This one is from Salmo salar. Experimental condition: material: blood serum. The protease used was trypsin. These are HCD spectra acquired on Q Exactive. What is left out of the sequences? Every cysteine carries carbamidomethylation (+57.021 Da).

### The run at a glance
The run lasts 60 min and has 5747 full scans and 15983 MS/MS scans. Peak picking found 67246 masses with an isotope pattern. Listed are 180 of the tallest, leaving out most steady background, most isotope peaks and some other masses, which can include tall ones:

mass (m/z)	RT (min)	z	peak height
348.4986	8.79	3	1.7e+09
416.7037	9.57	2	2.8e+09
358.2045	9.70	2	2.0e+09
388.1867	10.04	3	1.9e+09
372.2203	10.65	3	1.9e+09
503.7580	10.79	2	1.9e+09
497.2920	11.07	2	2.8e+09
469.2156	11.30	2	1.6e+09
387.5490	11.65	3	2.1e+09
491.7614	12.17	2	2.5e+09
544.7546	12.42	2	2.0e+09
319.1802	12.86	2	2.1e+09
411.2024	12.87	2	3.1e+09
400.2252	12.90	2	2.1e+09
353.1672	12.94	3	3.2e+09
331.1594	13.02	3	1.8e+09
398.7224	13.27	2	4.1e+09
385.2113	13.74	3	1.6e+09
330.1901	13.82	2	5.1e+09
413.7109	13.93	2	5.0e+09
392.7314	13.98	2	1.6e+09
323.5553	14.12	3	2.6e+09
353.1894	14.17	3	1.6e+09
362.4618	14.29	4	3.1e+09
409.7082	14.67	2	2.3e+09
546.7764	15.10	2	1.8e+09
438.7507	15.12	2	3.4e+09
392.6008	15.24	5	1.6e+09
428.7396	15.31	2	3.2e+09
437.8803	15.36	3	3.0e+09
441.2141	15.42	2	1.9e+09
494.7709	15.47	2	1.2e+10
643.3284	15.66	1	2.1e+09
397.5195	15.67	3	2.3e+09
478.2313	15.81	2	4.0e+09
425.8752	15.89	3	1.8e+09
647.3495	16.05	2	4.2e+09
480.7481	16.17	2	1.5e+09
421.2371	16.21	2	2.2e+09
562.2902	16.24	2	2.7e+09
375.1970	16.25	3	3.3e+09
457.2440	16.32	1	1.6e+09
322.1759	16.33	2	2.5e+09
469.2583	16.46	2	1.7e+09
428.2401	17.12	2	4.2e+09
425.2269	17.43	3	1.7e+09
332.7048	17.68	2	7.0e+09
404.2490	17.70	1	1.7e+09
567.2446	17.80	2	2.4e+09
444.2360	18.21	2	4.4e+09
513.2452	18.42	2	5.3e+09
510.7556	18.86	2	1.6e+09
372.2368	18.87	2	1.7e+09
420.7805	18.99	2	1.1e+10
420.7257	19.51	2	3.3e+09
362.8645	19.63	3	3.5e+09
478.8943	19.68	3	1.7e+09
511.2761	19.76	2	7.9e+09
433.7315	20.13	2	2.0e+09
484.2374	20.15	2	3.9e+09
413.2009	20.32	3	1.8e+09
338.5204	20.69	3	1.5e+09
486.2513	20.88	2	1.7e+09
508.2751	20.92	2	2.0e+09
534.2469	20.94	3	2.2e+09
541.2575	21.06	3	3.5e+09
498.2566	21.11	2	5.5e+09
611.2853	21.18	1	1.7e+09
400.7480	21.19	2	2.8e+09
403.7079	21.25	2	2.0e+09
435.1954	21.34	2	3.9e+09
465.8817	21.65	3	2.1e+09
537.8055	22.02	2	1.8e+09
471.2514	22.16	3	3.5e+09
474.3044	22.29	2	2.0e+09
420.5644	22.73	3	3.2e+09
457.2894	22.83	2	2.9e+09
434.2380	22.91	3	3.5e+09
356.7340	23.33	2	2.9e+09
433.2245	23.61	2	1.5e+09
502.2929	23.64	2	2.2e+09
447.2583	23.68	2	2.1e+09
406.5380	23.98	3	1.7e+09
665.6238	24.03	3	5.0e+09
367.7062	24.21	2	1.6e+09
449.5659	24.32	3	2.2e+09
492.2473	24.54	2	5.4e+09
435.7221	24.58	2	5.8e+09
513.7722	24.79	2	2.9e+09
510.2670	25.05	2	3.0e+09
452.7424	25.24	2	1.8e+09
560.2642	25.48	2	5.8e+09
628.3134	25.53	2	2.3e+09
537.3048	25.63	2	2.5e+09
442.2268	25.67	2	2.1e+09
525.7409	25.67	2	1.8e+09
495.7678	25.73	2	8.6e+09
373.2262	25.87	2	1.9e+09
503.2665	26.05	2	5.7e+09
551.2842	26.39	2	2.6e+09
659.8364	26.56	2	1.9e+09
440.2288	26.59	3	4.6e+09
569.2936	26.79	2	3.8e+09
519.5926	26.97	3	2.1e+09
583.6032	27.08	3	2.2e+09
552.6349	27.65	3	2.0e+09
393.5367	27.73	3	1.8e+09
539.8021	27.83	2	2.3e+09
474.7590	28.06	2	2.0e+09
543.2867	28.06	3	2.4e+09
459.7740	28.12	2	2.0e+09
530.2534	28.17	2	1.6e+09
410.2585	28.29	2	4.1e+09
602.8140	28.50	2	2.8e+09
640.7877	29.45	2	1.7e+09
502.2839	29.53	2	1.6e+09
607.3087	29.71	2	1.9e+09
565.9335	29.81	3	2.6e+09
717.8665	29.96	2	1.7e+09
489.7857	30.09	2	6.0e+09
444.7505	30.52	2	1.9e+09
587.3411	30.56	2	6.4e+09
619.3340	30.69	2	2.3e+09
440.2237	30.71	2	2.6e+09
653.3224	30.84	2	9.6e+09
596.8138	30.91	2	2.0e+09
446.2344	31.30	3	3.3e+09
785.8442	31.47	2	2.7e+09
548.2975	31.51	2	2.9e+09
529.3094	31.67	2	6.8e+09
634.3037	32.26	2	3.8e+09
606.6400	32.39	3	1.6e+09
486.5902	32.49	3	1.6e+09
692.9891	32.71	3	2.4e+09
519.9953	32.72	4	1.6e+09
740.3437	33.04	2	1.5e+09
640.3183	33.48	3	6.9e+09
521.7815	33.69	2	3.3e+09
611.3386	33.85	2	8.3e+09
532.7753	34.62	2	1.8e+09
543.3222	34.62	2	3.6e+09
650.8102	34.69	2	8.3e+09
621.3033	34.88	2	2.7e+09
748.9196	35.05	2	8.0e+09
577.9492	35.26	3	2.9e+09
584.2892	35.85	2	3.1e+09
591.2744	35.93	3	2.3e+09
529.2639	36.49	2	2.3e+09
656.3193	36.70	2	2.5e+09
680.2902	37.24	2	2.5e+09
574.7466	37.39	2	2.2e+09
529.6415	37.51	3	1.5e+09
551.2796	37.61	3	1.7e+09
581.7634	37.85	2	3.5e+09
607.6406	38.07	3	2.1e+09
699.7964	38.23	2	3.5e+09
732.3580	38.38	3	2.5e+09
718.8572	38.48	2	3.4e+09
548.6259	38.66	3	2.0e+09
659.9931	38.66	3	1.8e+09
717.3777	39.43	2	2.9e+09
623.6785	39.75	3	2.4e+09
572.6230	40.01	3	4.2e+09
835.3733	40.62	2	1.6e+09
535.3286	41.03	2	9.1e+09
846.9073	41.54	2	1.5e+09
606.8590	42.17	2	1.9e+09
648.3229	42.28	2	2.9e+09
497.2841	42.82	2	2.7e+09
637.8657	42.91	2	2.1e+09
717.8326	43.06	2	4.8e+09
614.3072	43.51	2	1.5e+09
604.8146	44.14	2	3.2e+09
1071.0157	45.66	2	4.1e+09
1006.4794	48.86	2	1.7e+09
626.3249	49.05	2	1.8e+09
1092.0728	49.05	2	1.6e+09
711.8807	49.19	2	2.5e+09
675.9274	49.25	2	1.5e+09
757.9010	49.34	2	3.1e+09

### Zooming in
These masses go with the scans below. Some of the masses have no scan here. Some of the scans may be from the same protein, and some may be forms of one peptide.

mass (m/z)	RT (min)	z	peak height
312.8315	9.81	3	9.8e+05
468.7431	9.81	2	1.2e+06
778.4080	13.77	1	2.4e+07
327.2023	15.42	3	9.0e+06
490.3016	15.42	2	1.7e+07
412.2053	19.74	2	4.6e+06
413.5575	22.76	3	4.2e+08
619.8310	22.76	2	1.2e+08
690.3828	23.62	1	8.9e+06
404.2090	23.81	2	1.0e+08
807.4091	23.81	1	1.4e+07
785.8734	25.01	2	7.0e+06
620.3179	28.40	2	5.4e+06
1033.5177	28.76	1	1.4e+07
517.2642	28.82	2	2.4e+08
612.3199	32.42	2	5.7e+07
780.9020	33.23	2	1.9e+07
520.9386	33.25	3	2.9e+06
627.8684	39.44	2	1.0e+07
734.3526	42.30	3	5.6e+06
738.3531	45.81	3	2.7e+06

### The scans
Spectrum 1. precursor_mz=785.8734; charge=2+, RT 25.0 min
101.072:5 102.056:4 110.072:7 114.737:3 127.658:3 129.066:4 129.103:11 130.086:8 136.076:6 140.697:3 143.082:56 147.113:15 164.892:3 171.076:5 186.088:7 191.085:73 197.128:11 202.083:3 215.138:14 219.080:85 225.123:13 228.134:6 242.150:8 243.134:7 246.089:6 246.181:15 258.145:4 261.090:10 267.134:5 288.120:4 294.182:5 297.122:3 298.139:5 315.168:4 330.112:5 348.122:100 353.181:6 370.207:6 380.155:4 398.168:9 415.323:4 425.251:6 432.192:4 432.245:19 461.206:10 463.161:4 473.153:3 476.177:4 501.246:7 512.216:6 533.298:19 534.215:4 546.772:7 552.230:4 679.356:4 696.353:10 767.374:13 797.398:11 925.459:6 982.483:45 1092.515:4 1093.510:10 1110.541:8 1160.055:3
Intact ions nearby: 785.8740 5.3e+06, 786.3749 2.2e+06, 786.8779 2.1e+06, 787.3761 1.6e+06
Peak identities: 147.113 (y1), 246.181 (y2), 432.245 (y4), 533.298 (y5), 696.353 (y6), 797.398 (y7), 925.459 (y8), 982.483 (y9), 1110.541 (y10), 219.080 (b2), 348.122 (b3), 461.206 (b4), 129.103 (y1-H2O), 130.086 (y1-NH3), 1093.510 (y10-NH3), 546.772 (y10-H2O 2+), 330.112 (b3-H2O), 191.085 (a2), 186.088 (internal QG), 215.138 (internal EI-CO), 225.123 (internal EI-H2O), 242.150 (internal IQ), 243.134 (internal EI), 261.090 (internal ME), 288.120 (internal TGE), 101.072 (immonium Q), 102.056 (immonium E), 136.076 (immonium Y)
Suggested sequence: SMEIQGQTYTGEVK (0.99)

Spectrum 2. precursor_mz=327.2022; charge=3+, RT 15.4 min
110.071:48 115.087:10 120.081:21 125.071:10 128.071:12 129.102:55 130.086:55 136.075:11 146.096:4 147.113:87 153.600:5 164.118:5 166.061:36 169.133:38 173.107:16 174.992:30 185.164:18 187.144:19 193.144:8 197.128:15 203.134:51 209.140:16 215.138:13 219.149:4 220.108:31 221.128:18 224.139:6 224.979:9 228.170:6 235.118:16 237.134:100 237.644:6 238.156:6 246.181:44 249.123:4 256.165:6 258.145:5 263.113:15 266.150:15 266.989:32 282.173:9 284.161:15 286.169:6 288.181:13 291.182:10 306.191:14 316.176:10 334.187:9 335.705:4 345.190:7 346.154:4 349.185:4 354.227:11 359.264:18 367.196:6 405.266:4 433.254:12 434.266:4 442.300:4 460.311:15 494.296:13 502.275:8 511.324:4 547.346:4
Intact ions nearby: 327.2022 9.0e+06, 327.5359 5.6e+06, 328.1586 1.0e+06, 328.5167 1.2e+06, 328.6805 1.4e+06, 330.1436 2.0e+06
Peak identities: 147.113 (y1), 246.181 (y2), 359.264 (y3), 460.311 (y4), 547.346 (y5), 237.134 (b2), 334.187 (b3), 433.254 (b4), 129.102 (y1-H2O), 130.086 (y1-NH3), 228.170 (y2-H2O), 442.300 (y4-H2O), 316.176 (b3-H2O), 502.275 (b5-H2O), 209.140 (a2), 306.191 (a3), 266.150 (internal PVS-H2O), 284.161 (internal PVS), 110.071 (immonium H)
Suggested sequence: VHPVSTLVK (0.99)

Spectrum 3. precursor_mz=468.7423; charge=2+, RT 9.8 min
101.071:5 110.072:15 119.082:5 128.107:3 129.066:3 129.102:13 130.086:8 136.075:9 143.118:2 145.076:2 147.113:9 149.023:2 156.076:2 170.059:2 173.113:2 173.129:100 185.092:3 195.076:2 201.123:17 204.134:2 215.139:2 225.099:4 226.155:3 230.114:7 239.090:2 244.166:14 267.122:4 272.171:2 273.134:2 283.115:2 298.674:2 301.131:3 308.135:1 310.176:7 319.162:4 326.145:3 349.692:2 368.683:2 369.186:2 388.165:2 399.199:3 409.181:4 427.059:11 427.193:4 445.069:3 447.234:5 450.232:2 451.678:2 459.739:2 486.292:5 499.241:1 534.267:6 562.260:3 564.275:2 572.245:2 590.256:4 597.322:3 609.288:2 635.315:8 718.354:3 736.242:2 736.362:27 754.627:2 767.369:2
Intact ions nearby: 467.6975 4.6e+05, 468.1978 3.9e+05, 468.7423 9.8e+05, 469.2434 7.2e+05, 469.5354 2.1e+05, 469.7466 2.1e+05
Peak identities: 147.113 (y1), 310.176 (y2), 447.234 (y3), 534.267 (y4), 635.315 (y5), 736.362 (y6), 368.683 (y6 2+), 201.123 (b2), 129.102 (y1-H2O), 130.086 (y1-NH3), 718.354 (y6-H2O), 173.129 (a2), 459.739 (precursor-H2O 2+), 215.139 (internal LT), 225.099 (internal SH), 273.134 (internal HY-CO), 301.131 (internal HY), 308.135 (internal TSH-H2O), 326.145 (internal TSH), 388.165 (internal SHY), 427.193 (internal TTSH), 110.072 (immonium H), 136.075 (immonium Y)
Suggested sequence: SLTTSHYK (0.99)

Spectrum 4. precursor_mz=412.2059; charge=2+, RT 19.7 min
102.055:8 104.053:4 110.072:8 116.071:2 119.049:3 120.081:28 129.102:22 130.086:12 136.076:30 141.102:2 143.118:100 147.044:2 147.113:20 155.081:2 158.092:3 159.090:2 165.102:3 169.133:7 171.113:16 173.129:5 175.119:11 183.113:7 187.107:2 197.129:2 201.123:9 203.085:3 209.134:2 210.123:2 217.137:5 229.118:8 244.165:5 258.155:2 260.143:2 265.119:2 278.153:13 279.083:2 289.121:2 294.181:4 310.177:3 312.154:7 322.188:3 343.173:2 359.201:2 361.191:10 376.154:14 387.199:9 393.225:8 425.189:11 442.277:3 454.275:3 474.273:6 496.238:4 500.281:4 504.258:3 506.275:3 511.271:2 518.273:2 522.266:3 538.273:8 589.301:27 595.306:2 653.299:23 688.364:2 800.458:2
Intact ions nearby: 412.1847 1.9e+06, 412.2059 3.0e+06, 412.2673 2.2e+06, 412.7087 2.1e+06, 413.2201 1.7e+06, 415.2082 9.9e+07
Peak identities: 147.113 (y1), 278.153 (y2), 425.189 (y3), 538.273 (y4), 653.299 (y5), 171.113 (b2), 129.102 (y1-H2O), 130.086 (y1-NH3), 260.143 (y2-H2O), 361.191 (y3-CH4SO), 474.273 (y4-CH4SO), 589.301 (y5-CH4SO), 143.118 (a2), 376.154 (internal DIM(+15.99)), 104.053 (immonium M)
Suggested sequence: AVDIM(+15.99)MK (0.95)

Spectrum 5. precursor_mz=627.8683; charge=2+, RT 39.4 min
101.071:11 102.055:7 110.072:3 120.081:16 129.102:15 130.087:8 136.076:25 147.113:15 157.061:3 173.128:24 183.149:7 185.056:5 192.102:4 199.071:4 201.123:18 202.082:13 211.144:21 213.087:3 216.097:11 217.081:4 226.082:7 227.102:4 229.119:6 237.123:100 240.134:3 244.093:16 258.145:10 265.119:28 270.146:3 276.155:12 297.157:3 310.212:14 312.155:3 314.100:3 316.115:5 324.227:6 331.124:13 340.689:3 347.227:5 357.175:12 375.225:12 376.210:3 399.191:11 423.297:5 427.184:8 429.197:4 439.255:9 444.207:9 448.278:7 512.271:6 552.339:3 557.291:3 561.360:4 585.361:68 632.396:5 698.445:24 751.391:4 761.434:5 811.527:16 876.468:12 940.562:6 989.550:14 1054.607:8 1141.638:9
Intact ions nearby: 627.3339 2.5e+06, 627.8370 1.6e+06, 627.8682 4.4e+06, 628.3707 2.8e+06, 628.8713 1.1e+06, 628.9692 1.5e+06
Peak identities: 147.113 (y1), 276.155 (y2), 375.225 (y3), 585.361 (y5), 698.445 (y6), 811.527 (y7), 940.562 (y8), 1054.607 (y9), 1141.638 (y10), 201.123 (b2), 444.207 (b4), 557.291 (b5), 129.102 (y1-H2O), 130.087 (y1-NH3), 258.145 (y2-H2O), 297.157 (b3-H2O), 427.184 (b4-NH3), 173.128 (a2), 310.212 (internal PLV), 324.227 (internal LLP), 331.124 (internal SNE), 357.175 (internal NEL), 423.297 (internal LPLV), 439.255 (internal PLVE), 102.055 (immonium E)
Suggested sequence: ISNELLPLVEK (0.99)

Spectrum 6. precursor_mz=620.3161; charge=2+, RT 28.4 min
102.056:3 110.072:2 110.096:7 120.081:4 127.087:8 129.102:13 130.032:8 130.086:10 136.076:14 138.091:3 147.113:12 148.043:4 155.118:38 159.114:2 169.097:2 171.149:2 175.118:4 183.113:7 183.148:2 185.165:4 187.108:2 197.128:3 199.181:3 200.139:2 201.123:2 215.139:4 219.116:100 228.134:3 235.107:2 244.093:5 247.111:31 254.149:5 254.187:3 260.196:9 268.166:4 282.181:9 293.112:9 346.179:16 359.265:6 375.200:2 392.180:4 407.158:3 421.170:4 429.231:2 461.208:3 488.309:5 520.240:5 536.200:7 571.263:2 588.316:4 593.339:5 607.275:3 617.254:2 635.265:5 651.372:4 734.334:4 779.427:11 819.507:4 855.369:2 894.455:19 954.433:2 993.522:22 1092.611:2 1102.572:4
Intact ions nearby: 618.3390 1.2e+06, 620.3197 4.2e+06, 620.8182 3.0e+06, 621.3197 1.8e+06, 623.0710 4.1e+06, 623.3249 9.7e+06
Peak identities: 147.113 (y1), 260.196 (y2), 359.265 (y3), 488.309 (y4), 651.372 (y5), 779.427 (y7), 894.455 (y8), 993.522 (y9), 247.111 (b2), 346.179 (b3), 461.208 (b4), 129.102 (y1-H2O), 130.086 (y1-NH3), 183.113 (b2-CH4SO), 282.181 (b3-CH4SO), 219.116 (a2), 588.316 (precursor-CH4SO 2+), 235.107 (internal AY), 244.093 (internal DGA), 293.112 (internal YE), 392.180 (internal YEV), 407.158 (internal DGAY), 421.170 (internal GAYE), 102.056 (immonium E), 136.076 (immonium Y)
Suggested sequence: M(+15.99)VVDGAYEVIK (0.99)

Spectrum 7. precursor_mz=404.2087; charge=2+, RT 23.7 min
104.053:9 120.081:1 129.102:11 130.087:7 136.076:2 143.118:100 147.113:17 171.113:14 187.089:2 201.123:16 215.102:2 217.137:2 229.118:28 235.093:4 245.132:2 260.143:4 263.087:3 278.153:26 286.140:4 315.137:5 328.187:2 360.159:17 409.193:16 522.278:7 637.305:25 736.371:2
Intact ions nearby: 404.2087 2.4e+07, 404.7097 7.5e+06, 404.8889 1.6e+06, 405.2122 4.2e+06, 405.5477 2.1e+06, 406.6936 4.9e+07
Compared with scan 4, the neutral mass is about 15.99 Da lighter. Shared peaks include scan 4's b2, y1 and y2. Moved by the same mass: that scan's y3 to 409.193, y4 to 522.278, y5 to 637.305.
Peak identities: 147.113 (y1), 278.153 (y2), 409.193 (y3), 522.278 (y4), 637.305 (y5), 736.371 (y6), 171.113 (b2), 286.140 (b3), 129.102 (y1-H2O), 130.087 (y1-NH3), 260.143 (y2-H2O), 143.118 (a2), 201.123 (internal DI-CO), 215.102 (internal VD), 217.137 (internal IM-CO), 229.118 (internal DI), 235.093 (internal MM-CO), 245.132 (internal IM), 263.087 (internal MM), 328.187 (internal VDI), 360.159 (internal DIM), 104.053 (immonium M)
Suggested sequence: AVDIMMK (0.95)

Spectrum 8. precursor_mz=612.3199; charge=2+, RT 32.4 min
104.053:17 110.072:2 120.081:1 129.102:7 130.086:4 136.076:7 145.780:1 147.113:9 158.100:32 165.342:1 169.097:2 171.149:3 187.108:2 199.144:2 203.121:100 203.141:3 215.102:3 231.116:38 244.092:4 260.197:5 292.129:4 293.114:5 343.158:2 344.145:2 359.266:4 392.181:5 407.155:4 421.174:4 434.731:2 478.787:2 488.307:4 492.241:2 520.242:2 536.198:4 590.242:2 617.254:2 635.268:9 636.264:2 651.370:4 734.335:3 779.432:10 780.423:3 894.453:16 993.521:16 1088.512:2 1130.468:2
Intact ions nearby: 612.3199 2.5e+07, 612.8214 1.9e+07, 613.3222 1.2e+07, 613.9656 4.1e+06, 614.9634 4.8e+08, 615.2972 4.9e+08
Compared with scan 6, this peptide measures about 15.99 Da lighter. Shared peaks include that scan's y1, y2, y3, y4, y5, y7, y8 and y9. Moved by the same mass: scan 6's b2 to 231.116.
Peak identities: 147.113 (y1), 260.197 (y2), 359.266 (y3), 488.307 (y4), 651.370 (y5), 779.432 (y7), 894.453 (y8), 993.521 (y9), 231.116 (b2), 129.102 (y1-H2O), 130.086 (y1-NH3), 203.121 (a2), 171.149 (internal VV-CO), 187.108 (internal VD-CO), 199.144 (internal VV), 215.102 (internal VD), 244.092 (internal DGA), 292.129 (internal GAY), 293.114 (internal YE), 343.158 (internal VDGA), 392.181 (internal YEV), 407.155 (internal DGAY), 421.174 (internal GAYE), 104.053 (immonium M), 136.076 (immonium Y)
Suggested sequence: MVVDGAYEVIK (0.99)

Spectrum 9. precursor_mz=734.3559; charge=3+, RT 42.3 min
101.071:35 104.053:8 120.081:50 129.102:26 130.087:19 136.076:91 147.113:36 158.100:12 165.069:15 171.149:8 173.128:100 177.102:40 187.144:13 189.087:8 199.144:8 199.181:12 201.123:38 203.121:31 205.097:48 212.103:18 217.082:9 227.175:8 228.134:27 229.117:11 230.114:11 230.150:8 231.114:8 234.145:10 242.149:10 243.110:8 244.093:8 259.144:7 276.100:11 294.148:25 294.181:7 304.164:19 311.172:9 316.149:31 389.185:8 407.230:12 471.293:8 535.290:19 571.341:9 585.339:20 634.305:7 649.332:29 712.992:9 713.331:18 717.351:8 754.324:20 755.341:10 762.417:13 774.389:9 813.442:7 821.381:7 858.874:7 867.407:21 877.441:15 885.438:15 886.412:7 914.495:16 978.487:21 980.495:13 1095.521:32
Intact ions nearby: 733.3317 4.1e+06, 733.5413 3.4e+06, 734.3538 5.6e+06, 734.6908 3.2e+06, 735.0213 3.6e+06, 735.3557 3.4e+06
Peak identities: 147.113 (y1), 294.148 (y2), 407.230 (y3), 535.290 (y5), 649.332 (y6), 762.417 (y7), 877.441 (y8), 978.487 (y9), 205.097 (b2), 304.164 (b3), 129.102 (y1-H2O), 130.087 (y1-NH3), 230.150 (y2-CH4SO), 471.293 (y5-CH4SO), 813.442 (y8-CH4SO), 914.495 (y9-CH4SO), 177.102 (a2), 242.149 (internal GAL), 243.110 (internal NGA), 389.185 (internal GALM(+15.99)), 101.071 (immonium Q), 104.053 (immonium M), 120.081 (immonium F), 136.076 (immonium Y)
Suggested sequence: GFVQTIQDNGYTDINGALM(+15.99)K (0.99)

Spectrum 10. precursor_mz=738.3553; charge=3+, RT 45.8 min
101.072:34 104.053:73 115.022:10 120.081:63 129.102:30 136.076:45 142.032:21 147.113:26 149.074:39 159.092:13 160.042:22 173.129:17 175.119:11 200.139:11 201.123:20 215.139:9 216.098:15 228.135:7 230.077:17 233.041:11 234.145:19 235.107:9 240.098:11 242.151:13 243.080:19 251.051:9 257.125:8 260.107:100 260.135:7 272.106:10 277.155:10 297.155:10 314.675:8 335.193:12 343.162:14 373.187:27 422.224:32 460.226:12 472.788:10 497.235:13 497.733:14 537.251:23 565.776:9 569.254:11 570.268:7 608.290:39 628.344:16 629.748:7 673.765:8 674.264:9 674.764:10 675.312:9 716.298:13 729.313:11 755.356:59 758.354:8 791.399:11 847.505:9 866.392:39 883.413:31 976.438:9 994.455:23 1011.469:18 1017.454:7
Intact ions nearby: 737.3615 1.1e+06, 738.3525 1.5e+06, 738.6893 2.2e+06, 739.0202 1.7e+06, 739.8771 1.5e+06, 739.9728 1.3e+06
Peak identities: nothing assigned
Suggested sequence: unassigned

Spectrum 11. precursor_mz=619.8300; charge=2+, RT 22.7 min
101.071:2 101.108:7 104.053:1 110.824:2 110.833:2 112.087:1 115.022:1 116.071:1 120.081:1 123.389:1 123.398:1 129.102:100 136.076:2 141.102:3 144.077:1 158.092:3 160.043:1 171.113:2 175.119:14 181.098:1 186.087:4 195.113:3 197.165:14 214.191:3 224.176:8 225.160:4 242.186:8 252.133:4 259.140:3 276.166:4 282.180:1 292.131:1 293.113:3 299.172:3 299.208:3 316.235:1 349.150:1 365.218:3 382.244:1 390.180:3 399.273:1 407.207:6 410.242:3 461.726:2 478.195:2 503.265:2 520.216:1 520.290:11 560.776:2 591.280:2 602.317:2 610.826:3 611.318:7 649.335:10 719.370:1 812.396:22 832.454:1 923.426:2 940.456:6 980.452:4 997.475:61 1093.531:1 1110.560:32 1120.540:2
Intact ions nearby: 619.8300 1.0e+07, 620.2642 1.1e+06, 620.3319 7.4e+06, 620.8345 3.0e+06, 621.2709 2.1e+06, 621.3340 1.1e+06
Peak identities: 175.119 (y1), 276.166 (y2), 407.207 (y3), 520.290 (y4), 649.335 (y5), 812.396 (y6), 940.456 (y7), 997.475 (y8), 1110.560 (y9), 242.186 (b2), 299.208 (b3), 719.370 (b6), 832.454 (b7), 158.092 (y1-NH3), 259.140 (y2-NH3), 390.180 (y3-NH3), 503.265 (y4-NH3), 923.426 (y7-NH3), 461.726 (y7-H2O 2+), 980.452 (y8-NH3), 1093.531 (y9-NH3), 224.176 (b2-H2O), 225.160 (b2-NH3), 282.180 (b3-NH3), 410.242 (b4-NH3), 101.108 (a1), 214.191 (a2), 610.826 (precursor-H2O 2+), 611.318 (precursor-NH3 2+), 171.113 (internal LG), 186.087 (internal GQ), 292.131 (internal QY), 293.113 (internal YE), 299.172 (internal LGQ), 349.150 (internal GQY), 478.195 (internal GQYE), 101.071 (immonium Q), 104.053 (immonium M), 112.087 (immonium R-NH3), 136.076 (immonium Y)
Suggested sequence: KLGQYEIMTR (0.99)

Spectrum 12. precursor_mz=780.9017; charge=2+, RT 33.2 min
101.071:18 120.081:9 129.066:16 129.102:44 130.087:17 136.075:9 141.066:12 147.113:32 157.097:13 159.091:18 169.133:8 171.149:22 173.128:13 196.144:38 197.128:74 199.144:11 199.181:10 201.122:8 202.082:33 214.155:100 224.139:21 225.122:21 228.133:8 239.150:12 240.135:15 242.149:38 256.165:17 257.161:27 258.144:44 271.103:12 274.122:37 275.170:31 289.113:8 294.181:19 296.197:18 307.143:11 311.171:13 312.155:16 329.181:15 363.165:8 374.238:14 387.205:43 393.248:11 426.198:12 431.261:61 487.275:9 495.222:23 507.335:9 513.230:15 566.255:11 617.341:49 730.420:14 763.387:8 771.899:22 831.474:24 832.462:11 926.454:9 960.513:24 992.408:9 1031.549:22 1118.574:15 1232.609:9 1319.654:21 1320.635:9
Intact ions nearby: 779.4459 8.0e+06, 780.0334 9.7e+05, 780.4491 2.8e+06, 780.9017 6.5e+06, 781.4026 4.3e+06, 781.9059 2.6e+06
Peak identities: 147.113 (y1), 275.170 (y2), 374.238 (y3), 431.261 (y4), 617.341 (y5), 730.420 (y6), 831.474 (y7), 960.513 (y8), 1031.549 (y9), 1118.574 (y10), 1319.654 (y12), 242.149 (b2), 329.181 (b3), 129.102 (y1-H2O), 130.087 (y1-NH3), 257.161 (y2-H2O), 258.144 (y2-NH3), 224.139 (b2-H2O), 225.122 (b2-NH3), 311.171 (b3-H2O), 312.155 (b3-NH3), 426.198 (b4-NH3), 513.230 (b5-NH3), 926.454 (b9-H2O), 101.071 (a1), 214.155 (a2), 771.899 (precursor-H2O 2+), 157.097 (internal GV), 173.128 (internal LS-CO), 201.122 (internal LS), 202.082 (internal SN), 228.133 (internal VQ), 271.103 (internal SNS-H2O), 289.113 (internal SNS), 159.091 (immonium W)
Suggested sequence: QLSNSAETLWGVQK (0.99)

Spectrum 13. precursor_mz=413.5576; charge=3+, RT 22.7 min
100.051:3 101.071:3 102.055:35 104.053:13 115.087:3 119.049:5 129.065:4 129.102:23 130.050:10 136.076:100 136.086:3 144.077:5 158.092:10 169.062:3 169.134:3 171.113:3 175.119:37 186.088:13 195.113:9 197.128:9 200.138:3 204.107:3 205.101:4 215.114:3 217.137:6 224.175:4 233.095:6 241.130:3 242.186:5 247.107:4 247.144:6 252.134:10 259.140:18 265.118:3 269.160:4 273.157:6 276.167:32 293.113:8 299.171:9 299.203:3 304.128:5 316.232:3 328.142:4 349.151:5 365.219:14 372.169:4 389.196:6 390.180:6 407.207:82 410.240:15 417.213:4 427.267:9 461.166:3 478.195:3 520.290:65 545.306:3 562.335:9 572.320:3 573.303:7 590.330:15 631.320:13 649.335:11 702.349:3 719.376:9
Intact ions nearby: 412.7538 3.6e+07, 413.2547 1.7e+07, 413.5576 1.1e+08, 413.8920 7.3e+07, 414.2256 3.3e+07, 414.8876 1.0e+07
Same neutral mass as scan 11, at another charge and at about the same time. The peaks in common include scan 11's b2, b6, y1, y2, y3, y4 and y5.
Peak identities: 175.119 (y1), 276.167 (y2), 407.207 (y3), 204.107 (y3 2+), 520.290 (y4), 649.335 (y5), 242.186 (b2), 427.267 (b4), 590.330 (b5), 719.376 (b6), 158.092 (y1-NH3), 259.140 (y2-NH3), 389.196 (y3-H2O), 390.180 (y3-NH3), 252.134 (y4-NH3 2+), 631.320 (y5-H2O), 224.175 (b2-H2O), 410.240 (b4-NH3), 572.320 (b5-H2O), 573.303 (b5-NH3), 702.349 (b6-NH3), 562.335 (a5), 171.113 (internal LG), 186.088 (internal GQ), 205.101 (internal MT-CO), 233.095 (internal MT), 265.118 (internal YE-CO), 293.113 (internal YE), 299.171 (internal LGQ), 349.151 (internal GQY), 478.195 (internal GQYE), 101.071 (immonium Q), 102.055 (immonium E), 104.053 (immonium M), 136.076 (immonium Y)
Suggested sequence: KLGQYEIMTR (0.99)

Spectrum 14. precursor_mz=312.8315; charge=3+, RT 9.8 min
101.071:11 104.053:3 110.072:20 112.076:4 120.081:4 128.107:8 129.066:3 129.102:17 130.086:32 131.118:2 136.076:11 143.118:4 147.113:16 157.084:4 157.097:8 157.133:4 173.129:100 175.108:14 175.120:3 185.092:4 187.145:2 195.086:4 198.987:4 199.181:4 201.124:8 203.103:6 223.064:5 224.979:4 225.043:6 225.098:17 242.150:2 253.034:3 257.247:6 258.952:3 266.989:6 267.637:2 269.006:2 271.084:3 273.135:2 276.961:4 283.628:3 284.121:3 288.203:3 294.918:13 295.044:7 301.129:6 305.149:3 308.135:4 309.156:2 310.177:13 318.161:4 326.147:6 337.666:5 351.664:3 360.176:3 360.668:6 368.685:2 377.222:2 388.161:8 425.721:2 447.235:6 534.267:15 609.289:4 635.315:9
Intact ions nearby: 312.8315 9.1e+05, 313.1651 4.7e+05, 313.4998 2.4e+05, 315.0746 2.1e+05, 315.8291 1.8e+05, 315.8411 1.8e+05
The same neutral mass as scan 3, at another charge and at about the same time. Shared peaks include that scan's b2, y1, y2, y3, y4, y5 and y6 2+.
Peak identities: 147.113 (y1), 310.177 (y2), 447.235 (y3), 534.267 (y4), 267.637 (y4 2+), 635.315 (y5), 318.161 (y5 2+), 368.685 (y6 2+), 201.124 (b2), 129.102 (y1-H2O), 130.086 (y1-NH3), 309.156 (y5-H2O 2+), 360.176 (y6-NH3 2+), 173.129 (a2), 175.108 (internal TT-CO), 185.092 (internal TT-H2O), 203.103 (internal TT), 225.098 (internal SH), 273.135 (internal HY-CO), 301.129 (internal HY), 308.135 (internal TSH-H2O), 326.147 (internal TSH), 388.161 (internal SHY), 110.072 (immonium H), 136.076 (immonium Y)
Suggested sequence: SLTTSHYK (0.99)

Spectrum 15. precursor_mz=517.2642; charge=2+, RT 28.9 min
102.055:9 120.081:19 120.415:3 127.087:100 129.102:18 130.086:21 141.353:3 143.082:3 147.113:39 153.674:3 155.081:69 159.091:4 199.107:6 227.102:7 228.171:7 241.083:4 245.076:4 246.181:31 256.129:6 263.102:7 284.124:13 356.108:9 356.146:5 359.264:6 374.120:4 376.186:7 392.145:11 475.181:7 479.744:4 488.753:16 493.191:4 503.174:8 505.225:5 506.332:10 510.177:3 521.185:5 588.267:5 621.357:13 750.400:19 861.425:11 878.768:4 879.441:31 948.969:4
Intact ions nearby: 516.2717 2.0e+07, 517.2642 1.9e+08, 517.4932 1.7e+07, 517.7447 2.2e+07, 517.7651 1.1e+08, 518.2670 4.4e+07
Peak identities: 147.113 (y1), 246.181 (y2), 359.264 (y3), 506.332 (y4), 621.357 (y5), 750.400 (y6), 879.441 (y7), 488.753 (y8 2+), 155.081 (b2), 284.124 (b3), 129.102 (y1-H2O), 130.086 (y1-NH3), 228.171 (y2-H2O), 861.425 (y7-H2O), 479.744 (y8-H2O 2+), 510.177 (b5-H2O), 127.087 (a2), 256.129 (a3), 199.107 (internal PE-CO), 227.102 (internal PE), 245.076 (internal ED), 263.102 (internal DF), 356.108 (internal EED-H2O), 356.146 (internal PEE), 374.120 (internal EED), 376.186 (internal DFI), 392.145 (internal EDF), 505.225 (internal EDFI), 521.185 (internal EEDF), 102.055 (immonium E), 120.081 (immonium F)
Suggested sequence: GPEEDFIVK (0.99)

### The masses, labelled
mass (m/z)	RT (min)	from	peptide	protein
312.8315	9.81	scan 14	SLTTSHYK	Inter-alpha-trypsin inhibitor heavy chain H3 (A0A1S3LD30)
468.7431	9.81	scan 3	SLTTSHYK	Inter-alpha-trypsin inhibitor heavy chain H3 (A0A1S3LD30)
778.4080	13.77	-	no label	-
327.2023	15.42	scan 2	VHPVSTLVK	L-lactate dehydrogenase (A0A1S3MJX7)
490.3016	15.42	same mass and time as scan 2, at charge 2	VHPVSTLVK	L-lactate dehydrogenase (A0A1S3MJX7)
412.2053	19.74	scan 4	AVDIM(+15.99)MK	Inter-alpha-trypsin inhibitor heavy chain H3 (A0A1S3LD30)
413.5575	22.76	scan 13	KLGQYEIMTR	Inter-alpha-trypsin inhibitor heavy chain H3 (A0A1S3LD30)
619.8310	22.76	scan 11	KLGQYEIMTR	Inter-alpha-trypsin inhibitor heavy chain H3 (A0A1S3LD30)
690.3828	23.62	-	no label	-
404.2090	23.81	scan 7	AVDIMMK	Inter-alpha-trypsin inhibitor heavy chain H3 (A0A1S3LD30)
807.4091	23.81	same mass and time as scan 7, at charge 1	AVDIMMK	Inter-alpha-trypsin inhibitor heavy chain H3 (A0A1S3LD30)
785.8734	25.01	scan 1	SMEIQGQTYTGEVK	Inter-alpha-trypsin inhibitor heavy chain H3 (A0A1S3LD30)
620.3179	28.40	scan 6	M(+15.99)VVDGAYEVIK	L-lactate dehydrogenase (A0A1S3MJX7)
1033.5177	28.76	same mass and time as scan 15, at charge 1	GPEEDFIVK	Inter-alpha-trypsin inhibitor heavy chain H3 (A0A1S3LD30)
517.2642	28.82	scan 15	GPEEDFIVK	Inter-alpha-trypsin inhibitor heavy chain H3 (A0A1S3LD30)
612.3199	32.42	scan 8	MVVDGAYEVIK	L-lactate dehydrogenase (A0A1S3MJX7)
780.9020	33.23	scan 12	QLSNSAETLWGVQK	L-lactate dehydrogenase (A0A1S3MJX7)
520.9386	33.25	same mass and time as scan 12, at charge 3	QLSNSAETLWGVQK	L-lactate dehydrogenase (A0A1S3MJX7)
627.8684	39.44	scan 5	ISNELLPLVEK	Inter-alpha-trypsin inhibitor heavy chain H3 (A0A1S3LD30)
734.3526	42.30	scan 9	GFVQTIQDNGYTDINGALM(+15.99)K	Inter-alpha-trypsin inhibitor heavy chain H3 (A0A1S3LD30)
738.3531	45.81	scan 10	no label	-

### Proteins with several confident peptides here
- Scans 1, 3, 4, 5, 7, 9, 11, 13, 14 and 15: 7 peptides of Inter-alpha-trypsin inhibitor heavy chain H3 (LOC106565822, A0A1S3LD30). These scans cover residues 103-116, 173-182, 214-224, 359-385, 496-503 and 533-541 of its 909 residues.
- Scans 2, 6, 8 and 12: 3 peptides of L-lactate dehydrogenase (LOC106573043, A0A1S3MJX7). These scans cover residues 233-243, 270-278 and 315-328 of its 332 residues.